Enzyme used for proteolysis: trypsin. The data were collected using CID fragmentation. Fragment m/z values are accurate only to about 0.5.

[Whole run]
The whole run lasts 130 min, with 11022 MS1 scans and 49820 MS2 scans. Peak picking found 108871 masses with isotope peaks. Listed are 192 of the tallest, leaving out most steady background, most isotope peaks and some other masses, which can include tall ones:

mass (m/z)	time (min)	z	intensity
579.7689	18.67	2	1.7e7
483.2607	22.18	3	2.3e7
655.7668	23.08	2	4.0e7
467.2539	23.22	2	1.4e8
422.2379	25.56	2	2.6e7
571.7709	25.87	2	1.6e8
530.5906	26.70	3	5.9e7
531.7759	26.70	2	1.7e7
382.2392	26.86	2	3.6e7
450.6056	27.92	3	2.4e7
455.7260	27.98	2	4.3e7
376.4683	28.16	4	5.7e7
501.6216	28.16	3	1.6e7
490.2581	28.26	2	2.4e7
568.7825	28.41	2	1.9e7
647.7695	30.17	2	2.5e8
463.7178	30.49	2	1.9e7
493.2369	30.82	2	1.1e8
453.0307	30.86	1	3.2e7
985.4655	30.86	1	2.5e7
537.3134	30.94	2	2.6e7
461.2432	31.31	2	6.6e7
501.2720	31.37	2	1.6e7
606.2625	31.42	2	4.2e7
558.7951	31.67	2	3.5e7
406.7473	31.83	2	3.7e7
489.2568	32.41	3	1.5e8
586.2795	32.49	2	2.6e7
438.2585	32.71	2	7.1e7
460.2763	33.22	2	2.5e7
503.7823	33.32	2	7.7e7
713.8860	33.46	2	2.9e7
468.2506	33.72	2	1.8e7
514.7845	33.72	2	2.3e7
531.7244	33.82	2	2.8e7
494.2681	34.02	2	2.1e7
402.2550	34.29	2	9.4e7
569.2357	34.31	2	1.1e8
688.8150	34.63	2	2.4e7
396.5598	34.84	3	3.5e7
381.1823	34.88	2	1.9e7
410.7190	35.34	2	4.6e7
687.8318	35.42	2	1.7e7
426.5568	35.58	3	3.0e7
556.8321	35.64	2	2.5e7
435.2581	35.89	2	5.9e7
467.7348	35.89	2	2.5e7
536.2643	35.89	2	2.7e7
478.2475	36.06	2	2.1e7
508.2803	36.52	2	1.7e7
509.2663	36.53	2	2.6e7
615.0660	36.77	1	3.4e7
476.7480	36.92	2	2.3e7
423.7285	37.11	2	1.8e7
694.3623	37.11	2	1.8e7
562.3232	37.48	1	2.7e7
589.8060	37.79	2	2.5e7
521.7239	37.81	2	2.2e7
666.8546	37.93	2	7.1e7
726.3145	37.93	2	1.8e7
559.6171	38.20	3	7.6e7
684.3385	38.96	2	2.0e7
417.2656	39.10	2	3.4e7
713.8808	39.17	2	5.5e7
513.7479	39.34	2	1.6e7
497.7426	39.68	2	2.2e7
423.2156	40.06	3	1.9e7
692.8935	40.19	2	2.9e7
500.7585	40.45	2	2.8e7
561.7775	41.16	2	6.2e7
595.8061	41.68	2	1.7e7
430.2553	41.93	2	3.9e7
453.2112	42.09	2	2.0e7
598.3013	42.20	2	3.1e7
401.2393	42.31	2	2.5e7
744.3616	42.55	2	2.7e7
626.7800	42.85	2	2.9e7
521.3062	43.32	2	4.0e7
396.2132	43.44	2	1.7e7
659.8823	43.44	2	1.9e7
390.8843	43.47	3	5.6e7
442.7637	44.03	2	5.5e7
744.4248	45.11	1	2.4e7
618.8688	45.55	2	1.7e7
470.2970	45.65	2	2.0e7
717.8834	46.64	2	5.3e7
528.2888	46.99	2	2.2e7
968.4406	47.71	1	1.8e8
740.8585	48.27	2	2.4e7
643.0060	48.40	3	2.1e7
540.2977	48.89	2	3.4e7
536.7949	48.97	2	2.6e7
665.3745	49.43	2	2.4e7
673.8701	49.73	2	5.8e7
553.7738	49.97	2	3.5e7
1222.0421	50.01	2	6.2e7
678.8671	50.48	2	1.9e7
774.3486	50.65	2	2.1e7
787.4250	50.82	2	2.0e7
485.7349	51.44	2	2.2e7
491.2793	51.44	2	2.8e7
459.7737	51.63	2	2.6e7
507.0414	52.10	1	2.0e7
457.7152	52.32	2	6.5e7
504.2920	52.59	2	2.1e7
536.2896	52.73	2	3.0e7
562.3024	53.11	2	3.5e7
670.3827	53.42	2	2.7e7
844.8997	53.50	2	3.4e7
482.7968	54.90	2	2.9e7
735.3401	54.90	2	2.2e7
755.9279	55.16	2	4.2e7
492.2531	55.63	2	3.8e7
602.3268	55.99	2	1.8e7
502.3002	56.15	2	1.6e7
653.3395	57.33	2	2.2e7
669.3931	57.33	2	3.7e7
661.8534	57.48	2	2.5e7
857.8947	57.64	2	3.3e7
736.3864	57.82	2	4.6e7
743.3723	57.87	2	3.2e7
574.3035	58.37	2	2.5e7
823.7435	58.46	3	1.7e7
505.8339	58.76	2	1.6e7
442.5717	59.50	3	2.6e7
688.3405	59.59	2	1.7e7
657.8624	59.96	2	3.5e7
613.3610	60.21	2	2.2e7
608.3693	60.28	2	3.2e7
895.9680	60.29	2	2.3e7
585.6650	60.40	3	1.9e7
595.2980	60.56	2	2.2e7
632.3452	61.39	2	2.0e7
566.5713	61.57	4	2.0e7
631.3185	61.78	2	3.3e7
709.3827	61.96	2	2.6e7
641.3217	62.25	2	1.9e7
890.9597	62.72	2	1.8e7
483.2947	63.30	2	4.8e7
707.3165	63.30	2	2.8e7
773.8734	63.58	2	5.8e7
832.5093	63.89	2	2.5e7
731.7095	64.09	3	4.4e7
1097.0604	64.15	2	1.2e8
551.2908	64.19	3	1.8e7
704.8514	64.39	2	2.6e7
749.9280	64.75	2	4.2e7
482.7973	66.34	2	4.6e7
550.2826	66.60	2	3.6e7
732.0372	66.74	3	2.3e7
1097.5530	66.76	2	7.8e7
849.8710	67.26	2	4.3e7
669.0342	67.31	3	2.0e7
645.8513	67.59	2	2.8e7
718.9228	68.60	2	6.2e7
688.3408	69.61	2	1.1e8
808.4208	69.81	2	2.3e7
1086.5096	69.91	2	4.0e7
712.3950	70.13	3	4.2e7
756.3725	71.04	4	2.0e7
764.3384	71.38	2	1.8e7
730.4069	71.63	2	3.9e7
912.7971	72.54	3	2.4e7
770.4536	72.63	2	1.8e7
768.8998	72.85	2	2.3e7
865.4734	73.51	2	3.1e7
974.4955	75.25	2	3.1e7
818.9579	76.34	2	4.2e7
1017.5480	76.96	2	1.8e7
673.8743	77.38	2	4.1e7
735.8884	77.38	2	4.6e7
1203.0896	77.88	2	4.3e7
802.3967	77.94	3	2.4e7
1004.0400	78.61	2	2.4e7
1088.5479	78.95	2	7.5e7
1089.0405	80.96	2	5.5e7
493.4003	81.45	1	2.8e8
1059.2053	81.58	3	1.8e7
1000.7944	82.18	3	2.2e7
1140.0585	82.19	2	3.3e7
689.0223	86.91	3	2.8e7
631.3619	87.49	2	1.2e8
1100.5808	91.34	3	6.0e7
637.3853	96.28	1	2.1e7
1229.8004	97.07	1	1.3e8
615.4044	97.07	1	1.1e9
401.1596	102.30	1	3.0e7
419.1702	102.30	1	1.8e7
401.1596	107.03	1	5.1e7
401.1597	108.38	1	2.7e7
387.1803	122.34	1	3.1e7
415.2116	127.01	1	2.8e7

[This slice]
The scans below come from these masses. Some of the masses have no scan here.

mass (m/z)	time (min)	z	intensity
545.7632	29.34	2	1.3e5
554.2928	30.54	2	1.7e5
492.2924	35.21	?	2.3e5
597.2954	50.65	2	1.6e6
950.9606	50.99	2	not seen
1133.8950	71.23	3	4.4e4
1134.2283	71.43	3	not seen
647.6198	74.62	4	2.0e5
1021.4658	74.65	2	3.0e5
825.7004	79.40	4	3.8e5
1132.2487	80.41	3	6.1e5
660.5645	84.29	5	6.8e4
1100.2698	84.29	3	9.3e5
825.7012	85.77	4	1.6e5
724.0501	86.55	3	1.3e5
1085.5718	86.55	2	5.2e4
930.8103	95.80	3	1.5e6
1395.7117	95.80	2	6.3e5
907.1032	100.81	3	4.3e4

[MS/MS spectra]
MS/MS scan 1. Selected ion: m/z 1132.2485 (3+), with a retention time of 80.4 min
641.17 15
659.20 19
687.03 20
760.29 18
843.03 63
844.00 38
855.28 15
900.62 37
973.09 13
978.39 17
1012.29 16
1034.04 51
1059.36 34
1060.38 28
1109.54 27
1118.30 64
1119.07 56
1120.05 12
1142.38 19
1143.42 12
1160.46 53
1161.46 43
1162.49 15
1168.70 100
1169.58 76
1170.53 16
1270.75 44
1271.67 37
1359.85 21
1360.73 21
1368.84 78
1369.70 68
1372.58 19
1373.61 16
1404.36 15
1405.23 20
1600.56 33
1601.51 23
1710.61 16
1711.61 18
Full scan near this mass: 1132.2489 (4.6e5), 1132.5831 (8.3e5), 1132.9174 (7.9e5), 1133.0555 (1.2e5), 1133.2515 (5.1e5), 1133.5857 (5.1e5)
Annotation:
y8: 760.29
y10: 978.39
y14: 1372.58
y14^2: 687.03
y17^2: 843.03
y18^2: 900.62
y22^2: 1118.30
y23^2: 1168.70
y25^2: 1270.75
y27^2: 1368.84
y28^2: 1404.36
b8: 659.20
b10: 855.28
b12: 1059.36
b13: 1160.46
b18: 1710.61
y27-H2O^2: 1359.85
b8-H2O: 641.17
b13-H2O: 1142.38
b21^2 or y20-H2O^2: 1012.29
y22-NH3^2 or y22-H2O^2: 1109.54
b12 13C: 1060.38
b13-H2O 13C: 1143.42
b13 13C: 1161.46
y14 13C: 1373.61
b18 13C: 1711.61
Possible sequences: {"AASASAEAPVGFTPPQLDPNTPSPIFAGSTGGLLR": 0.90}

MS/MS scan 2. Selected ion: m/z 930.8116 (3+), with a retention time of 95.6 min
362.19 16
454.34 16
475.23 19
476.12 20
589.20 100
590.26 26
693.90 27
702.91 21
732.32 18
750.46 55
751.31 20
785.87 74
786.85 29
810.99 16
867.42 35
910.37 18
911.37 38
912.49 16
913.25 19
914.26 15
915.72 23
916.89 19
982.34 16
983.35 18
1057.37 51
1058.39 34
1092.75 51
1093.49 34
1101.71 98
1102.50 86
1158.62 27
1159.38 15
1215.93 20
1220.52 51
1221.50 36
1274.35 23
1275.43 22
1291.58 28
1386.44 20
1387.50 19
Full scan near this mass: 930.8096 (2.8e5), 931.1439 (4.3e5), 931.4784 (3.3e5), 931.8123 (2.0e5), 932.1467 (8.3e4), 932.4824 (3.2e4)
Annotation:
y4: 362.19
y5: 475.23
y7: 732.32
y10: 1057.37
y11: 1220.52
y12: 1291.58
y13^2: 702.91
y20^2: 1101.71
b5: 476.12
b6: 589.20
b13: 1386.44
b14^2: 750.46
b15^2: 785.87
b16^2: 867.42
y9-H2O: 910.37
y9-NH3: 911.37
b13^2 or y13-H2O^2: 693.90
b6 13C: 590.26
y9-NH3 13C: 912.49
y10 13C: 1058.39
y11 13C: 1221.50
b13 13C: 1387.50
Possible sequences: {"AFADALPSWDNVVIAYEPVWAIGTGK": 0.90}

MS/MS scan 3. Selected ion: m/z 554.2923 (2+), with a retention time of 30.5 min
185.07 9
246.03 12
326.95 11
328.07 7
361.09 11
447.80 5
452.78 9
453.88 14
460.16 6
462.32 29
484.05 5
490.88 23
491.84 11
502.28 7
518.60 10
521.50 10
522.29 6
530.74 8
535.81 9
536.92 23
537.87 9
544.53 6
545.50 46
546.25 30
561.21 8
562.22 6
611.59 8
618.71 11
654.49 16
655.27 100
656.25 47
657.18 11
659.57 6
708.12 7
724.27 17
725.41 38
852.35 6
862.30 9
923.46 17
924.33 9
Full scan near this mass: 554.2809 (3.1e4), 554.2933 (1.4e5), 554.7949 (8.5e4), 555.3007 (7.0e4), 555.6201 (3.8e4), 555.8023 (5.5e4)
Annotation:
y2: 246.03
y3: 361.09
y4: 460.16
y5: 561.21
y6: 724.27
y7: 852.35
y8: 923.46
y8^2: 462.32
y9^2: 518.60
b2: 185.07
b8: 862.30
p-H2O^2: 545.50
y8 13C: 924.33
Possible sequences: {"AIAQYTVDAR": 0.99}

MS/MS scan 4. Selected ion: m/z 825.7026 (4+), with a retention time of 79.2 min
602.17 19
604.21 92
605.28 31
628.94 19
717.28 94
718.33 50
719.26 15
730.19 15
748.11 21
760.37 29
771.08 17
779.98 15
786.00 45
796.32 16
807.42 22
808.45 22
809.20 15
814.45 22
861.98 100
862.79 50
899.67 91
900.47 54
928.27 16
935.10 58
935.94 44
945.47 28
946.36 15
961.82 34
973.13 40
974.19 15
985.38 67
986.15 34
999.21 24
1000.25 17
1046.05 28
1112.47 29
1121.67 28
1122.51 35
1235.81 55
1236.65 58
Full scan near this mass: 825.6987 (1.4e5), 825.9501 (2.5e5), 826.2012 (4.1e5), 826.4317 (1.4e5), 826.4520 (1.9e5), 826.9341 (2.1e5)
Annotation:
y6: 604.21
y7: 717.28
y9: 945.47
y19^2: 973.13
b12^2: 628.94
b16^2: 771.08
b17^2: 814.45
b19^2: 935.10
b22^2: 1121.67
b22^3: 748.11
b23^3: 786.00
b24^2: 1235.81
b26^3: 899.67
b28^3: 961.82
b29^3: 985.38
b8-NH3: 807.42
b22-H2O^2: 1112.47
a8: 796.32
b25^3 or b18-H2O^2: 861.98
y6 13C: 605.28
y7 13C: 718.33
y9 13C: 946.36
Possible sequences: {"ELAAKPDVDGFLVGGASLKPEFIDIIN[+0.9840]AATVK": 0.75, "something else": 0.25}

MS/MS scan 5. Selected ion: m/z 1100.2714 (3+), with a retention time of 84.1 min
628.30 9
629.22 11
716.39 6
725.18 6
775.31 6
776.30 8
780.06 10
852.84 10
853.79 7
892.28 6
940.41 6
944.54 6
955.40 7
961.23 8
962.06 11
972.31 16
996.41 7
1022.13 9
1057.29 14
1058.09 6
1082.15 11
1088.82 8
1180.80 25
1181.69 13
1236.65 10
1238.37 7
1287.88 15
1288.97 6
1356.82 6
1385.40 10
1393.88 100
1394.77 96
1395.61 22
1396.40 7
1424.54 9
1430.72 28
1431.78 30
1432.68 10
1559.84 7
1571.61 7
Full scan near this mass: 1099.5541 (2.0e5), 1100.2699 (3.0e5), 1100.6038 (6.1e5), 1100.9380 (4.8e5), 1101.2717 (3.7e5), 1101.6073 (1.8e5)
Annotation:
y7: 716.39
y9: 944.54
y13: 1430.72
y20^2: 1022.13
y23^2: 1180.80
y24^2: 1238.37
y25^2: 1287.88
y27^2: 1393.88
b7: 725.18
b10: 996.41
b12^2: 629.22
b28^3: 961.23
y28^3 or y19^2: 972.31
y31^3 or y10: 1057.29
y13 13C: 1431.78
Possible sequences: {"ELAAKPDVDGFLVGGASLKPEFIDIINAATVK": 0.90}

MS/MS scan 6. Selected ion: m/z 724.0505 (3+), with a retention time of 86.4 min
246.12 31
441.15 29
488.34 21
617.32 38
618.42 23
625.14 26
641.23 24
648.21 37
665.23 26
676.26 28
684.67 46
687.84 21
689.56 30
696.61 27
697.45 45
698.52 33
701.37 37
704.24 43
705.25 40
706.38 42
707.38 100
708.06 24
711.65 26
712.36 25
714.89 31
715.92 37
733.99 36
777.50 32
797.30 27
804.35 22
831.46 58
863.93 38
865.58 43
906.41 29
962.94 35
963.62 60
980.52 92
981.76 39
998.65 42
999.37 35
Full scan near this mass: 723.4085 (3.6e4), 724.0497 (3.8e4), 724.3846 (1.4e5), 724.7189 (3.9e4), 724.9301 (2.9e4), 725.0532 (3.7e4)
Annotation:
y2: 246.12
y4: 488.34
y5: 617.32
y6: 704.24
y13^2: 687.84
y17^2: 865.58
b5: 441.15
b7: 625.14
b8: 696.61
b9: 797.30
b15^2: 684.67
b16^2: 733.99
b17^2: 777.50
b19^2: 906.41
b20^2: 962.94
b21^2: 998.65
Possible sequences: {"GQAAIALATGEAAEIVSEELAR": 0.90}

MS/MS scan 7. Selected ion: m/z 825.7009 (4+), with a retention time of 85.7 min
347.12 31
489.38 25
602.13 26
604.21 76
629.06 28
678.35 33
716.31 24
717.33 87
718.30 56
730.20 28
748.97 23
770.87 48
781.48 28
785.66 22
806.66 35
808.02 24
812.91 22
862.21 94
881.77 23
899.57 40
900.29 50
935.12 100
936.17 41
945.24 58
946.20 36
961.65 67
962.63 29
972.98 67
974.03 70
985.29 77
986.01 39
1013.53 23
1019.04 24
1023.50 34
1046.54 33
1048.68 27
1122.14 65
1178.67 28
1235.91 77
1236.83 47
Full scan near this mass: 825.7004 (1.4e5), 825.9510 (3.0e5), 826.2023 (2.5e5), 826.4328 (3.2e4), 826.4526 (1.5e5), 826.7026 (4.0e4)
Annotation:
y3: 347.12
y5: 489.38
y6: 604.21
y7: 717.33
y9: 945.24
y13^2: 716.31
y19^2: 972.98
b12^2: 629.06
b13^2: 678.35
b16^2: 770.87
b19^2: 935.12
b23^3: 785.66
b24^2: 1235.91
b26^3: 899.57
b28^3: 961.65
b29^3: 985.29
b30^3: 1019.04
y9 13C: 946.20
Possible sequences: {"ELAAKPDVDGFLVGGASLKPEFIDIIN[+0.9840]AATVK": 0.85, "something else": 0.15}

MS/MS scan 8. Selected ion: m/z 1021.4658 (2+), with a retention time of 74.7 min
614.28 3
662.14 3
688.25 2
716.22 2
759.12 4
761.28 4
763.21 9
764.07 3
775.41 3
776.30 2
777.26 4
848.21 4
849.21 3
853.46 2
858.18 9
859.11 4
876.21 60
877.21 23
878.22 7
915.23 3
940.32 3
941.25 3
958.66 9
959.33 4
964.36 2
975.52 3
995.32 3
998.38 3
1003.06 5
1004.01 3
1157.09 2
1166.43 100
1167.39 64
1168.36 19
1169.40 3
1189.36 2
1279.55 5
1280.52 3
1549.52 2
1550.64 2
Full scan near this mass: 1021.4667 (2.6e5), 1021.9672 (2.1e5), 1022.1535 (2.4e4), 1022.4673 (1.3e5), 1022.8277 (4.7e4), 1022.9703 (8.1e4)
Annotation:
y7: 853.46
y8: 940.32
y10: 1166.43
y11: 1279.55
b6: 763.21
b7: 876.21
b10: 1189.36
b7-H2O: 858.18
a7: 848.21
b6 13C: 764.07
b7-H2O 13C: 859.11
b7 13C: 877.21
y10 13C: 1167.39
y11 13C: 1280.52
Possible sequences: {"DVDC[+57.0215]C[+57.0215]LIPESPFYLEGK": 0.90}

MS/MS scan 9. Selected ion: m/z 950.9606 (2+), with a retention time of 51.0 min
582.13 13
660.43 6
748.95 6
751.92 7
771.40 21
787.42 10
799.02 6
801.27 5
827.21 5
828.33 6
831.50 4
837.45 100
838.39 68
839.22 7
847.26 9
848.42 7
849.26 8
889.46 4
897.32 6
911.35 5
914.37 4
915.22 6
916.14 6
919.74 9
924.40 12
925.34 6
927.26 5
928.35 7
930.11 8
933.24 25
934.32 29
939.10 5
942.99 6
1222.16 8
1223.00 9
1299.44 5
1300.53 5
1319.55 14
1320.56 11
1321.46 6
Annotation:
y8: 847.26
y12: 1319.55
y12^2: 660.43
y16^2: 837.45
b6: 582.13
a9: 911.35
y12 13C: 1320.56
Possible sequences: {"VQPGEAPPYN[+0.9840]GALDC[+57.0215]ALK": 0.45, "something else": 0.55}

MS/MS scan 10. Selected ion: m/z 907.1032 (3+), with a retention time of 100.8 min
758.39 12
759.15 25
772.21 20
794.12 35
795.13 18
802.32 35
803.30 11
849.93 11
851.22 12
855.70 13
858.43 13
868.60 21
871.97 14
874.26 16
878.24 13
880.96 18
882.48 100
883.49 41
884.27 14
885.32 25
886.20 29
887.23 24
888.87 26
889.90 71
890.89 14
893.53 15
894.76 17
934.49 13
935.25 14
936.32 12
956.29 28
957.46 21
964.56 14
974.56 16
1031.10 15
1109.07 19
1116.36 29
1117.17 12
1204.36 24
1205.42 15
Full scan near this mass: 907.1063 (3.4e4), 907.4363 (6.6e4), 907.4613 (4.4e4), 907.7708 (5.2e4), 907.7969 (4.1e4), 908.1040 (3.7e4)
Annotation:
y6: 759.15
y13^2: 802.32
y14^2: 882.48
y16^2: 974.56
y17^2: 1031.10
y19^2: 1109.07
b7: 772.21
b8: 885.32
b9: 956.29
b10: 1116.36
b9 13C: 957.46
b10 13C: 1117.17
Possible sequences: {"[+42.0106]-MESIGVLLAC[+57.0215]PMNPYLEDQLNNR": 0.90}

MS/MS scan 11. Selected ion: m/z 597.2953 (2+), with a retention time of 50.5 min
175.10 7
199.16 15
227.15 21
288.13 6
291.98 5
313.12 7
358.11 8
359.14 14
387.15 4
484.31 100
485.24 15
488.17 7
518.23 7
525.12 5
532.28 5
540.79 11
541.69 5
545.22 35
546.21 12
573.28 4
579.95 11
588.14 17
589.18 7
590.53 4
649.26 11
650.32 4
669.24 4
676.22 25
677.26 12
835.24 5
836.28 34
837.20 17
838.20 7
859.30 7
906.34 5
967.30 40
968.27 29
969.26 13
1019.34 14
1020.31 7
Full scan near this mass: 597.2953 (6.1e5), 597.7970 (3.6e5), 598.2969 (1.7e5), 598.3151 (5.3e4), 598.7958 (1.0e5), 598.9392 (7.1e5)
Annotation:
y1: 175.10
y2: 288.13
y3: 359.14
y4: 488.17
y5: 545.22
y6: 676.22
y7: 836.28
y8: 967.30
y8^2: 484.31
y9^2: 540.79
b2: 227.15
b3: 358.11
b4: 518.23
b5: 649.26
b7: 835.24
b8: 906.34
b9: 1019.34
a2: 199.16
p-H2O^2: 588.14
y5 13C: 546.21
b5 13C: 650.32
y6 13C: 677.26
y7 13C: 837.20
y8 13C: 968.27
b9 13C: 1020.31
Possible sequences: {"LLMC[+57.0215]MGEAIR": 0.65, "LLMC[+57.0215]MGEALR": 0.35}
I/L variants: identical fragment masses.

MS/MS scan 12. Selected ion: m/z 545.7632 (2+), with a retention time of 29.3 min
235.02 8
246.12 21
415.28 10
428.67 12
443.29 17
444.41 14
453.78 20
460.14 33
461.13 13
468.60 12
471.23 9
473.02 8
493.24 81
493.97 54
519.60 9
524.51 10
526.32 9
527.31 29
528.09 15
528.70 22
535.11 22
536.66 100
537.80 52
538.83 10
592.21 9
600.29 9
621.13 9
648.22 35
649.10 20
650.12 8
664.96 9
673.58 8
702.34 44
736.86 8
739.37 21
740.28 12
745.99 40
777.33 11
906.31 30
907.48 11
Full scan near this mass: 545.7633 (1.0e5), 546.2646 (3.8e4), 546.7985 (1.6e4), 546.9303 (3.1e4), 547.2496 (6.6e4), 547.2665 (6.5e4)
Annotation:
y2: 246.12
y4: 460.14
y6: 648.22
y7: 777.33
y8: 906.31
y8^2: 453.78
b4: 443.29
p-H2O^2: 536.66
y4 13C: 461.13
y8 13C: 907.48
Possible sequences: {"LAEEGMDVAR": 0.99}

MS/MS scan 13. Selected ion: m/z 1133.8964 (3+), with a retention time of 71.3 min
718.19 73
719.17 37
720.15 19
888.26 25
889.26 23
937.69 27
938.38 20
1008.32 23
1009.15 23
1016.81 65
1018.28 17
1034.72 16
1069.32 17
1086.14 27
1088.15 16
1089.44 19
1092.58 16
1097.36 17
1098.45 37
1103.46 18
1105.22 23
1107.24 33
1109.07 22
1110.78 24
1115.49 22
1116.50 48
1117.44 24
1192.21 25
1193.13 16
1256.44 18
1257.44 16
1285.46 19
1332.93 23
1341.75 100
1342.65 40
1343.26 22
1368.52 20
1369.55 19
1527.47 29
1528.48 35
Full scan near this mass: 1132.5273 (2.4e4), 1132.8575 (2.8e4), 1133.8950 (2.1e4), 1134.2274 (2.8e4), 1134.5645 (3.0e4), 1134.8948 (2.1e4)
Annotation:
y6: 718.19
y8: 888.26
y10: 1116.50
y19^2: 1016.81
b13: 1368.52
b21^2: 1069.32
b23^2: 1192.21
b24^2: 1256.44
b25^2: 1285.46
b26^2: 1341.75
y10-H2O: 1098.45
y6 13C: 719.17
y10 13C: 1117.44
b13 13C: 1369.55
Possible sequences: {"SSNLGSMRPEVPLPPDASSTLFVEGLPANC[+57.0215]TR": 0.60, "something else": 0.40}

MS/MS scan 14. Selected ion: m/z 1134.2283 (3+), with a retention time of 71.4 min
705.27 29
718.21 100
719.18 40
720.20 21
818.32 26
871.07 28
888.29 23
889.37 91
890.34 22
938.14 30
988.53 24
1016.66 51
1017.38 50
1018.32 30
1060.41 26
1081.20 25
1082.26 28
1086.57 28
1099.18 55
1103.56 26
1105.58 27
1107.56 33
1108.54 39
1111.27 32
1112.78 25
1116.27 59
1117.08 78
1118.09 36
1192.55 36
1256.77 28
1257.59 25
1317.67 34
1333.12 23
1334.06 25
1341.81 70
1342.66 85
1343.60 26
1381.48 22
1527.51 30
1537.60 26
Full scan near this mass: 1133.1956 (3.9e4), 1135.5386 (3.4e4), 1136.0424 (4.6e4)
Annotation:
y6: 718.21
y8: 888.29
y9: 1017.38
y10: 1116.27
y19^2: 1016.66
b23^2: 1192.55
b24^2: 1256.77
b26^2: 1341.81
b21-NH3^2 or b21-H2O^2: 1060.41
b26-NH3^2 or b26-H2O^2: 1333.12
y6 13C: 719.18
y9 13C: 1018.32
Possible sequences: {"SSNLGSMRPEVPLPPDASSTLFVEGLPANC[+57.0215]TR with an M+1 precursor": 0.60, "something else": 0.40}

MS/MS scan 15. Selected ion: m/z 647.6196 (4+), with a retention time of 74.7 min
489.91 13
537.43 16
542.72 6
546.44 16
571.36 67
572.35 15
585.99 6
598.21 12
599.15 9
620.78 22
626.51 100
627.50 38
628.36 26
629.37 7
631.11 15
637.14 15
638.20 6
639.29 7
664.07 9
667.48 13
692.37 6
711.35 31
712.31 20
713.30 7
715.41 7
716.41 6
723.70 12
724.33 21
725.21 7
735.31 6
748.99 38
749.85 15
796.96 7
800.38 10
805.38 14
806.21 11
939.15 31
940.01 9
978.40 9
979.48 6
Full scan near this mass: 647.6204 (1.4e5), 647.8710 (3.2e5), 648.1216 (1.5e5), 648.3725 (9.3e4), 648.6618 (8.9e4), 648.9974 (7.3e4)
Annotation:
y9^2: 542.72
y10^2: 571.36
y13^2: 748.99
y14^2: 805.38
y17^2: 939.15
y17^3: 626.51
b5: 598.21
b6: 711.35
b9^2: 489.91
b10^2: 546.44
b12^2: 667.48
b13^2: 724.33
y14^3 or b10-H2O^2: 537.43
Possible sequences: {"KLQDILPGIINQLGPDNLDNLRK": 0.90}

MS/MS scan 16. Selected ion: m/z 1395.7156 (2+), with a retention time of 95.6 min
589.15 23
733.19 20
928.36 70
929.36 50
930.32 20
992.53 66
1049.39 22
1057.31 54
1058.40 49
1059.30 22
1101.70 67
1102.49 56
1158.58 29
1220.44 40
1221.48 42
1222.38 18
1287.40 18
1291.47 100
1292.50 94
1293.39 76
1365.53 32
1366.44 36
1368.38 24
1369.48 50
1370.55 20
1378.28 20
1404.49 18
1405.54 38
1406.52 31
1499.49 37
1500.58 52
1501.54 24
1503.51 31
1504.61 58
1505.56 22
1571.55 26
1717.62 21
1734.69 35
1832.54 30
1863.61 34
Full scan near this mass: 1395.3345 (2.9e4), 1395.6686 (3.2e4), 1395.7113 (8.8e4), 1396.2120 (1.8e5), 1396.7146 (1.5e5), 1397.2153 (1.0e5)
Same neutral mass as scan 2, in a different charge state and at about the same time. The peaks in common include scan 2's b6, y10, y11, y12 and y20^2.
Annotation:
y9: 928.36
y10: 1057.31
y11: 1220.44
y12: 1291.47
y13: 1404.49
y14: 1503.51
y20^2: 1101.70
b6: 589.15
b12: 1287.40
b14: 1499.49
b13-H2O: 1368.38
b13-NH3: 1369.48
y9 13C: 929.36
y12 13C: 1292.50
b13-NH3 13C: 1370.55
Possible sequences: {"AFADALPSWDNVVIAYEPVWAIGTGK": 0.90}

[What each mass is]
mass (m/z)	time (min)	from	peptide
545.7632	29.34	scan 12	LAEEGMDVAR
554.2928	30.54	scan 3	AIAQYTVDAR
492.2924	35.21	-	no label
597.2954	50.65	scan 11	LLMC[+57.0215]MGEAIR (I or L uncertain)
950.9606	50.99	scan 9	VQPGEAPPYN[+0.9840]GALDC[+57.0215]ALK (only a guess)
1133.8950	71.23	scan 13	SSNLGSMRPEVPLPPDASSTLFVEGLPANC[+57.0215]TR (uncertain)
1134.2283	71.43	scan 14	SSNLGSMRPEVPLPPDASSTLFVEGLPANC[+57.0215]TR with an M+1 precursor (uncertain)
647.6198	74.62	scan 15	KLQDILPGIINQLGPDNLDNLRK
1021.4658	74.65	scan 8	DVDC[+57.0215]C[+57.0215]LIPESPFYLEGK
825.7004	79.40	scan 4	ELAAKPDVDGFLVGGASLKPEFIDIIN[+0.9840]AATVK (uncertain)
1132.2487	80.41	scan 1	AASASAEAPVGFTPPQLDPNTPSPIFAGSTGGLLR
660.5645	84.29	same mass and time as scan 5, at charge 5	ELAAKPDVDGFLVGGASLKPEFIDIINAATVK
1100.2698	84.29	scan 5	ELAAKPDVDGFLVGGASLKPEFIDIINAATVK
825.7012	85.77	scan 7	ELAAKPDVDGFLVGGASLKPEFIDIIN[+0.9840]AATVK
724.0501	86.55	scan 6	GQAAIALATGEAAEIVSEELAR
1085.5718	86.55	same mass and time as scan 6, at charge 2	GQAAIALATGEAAEIVSEELAR
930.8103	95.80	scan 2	AFADALPSWDNVVIAYEPVWAIGTGK
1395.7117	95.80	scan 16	AFADALPSWDNVVIAYEPVWAIGTGK
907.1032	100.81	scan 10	[+42.0106]-MESIGVLLAC[+57.0215]PMNPYLEDQLNNR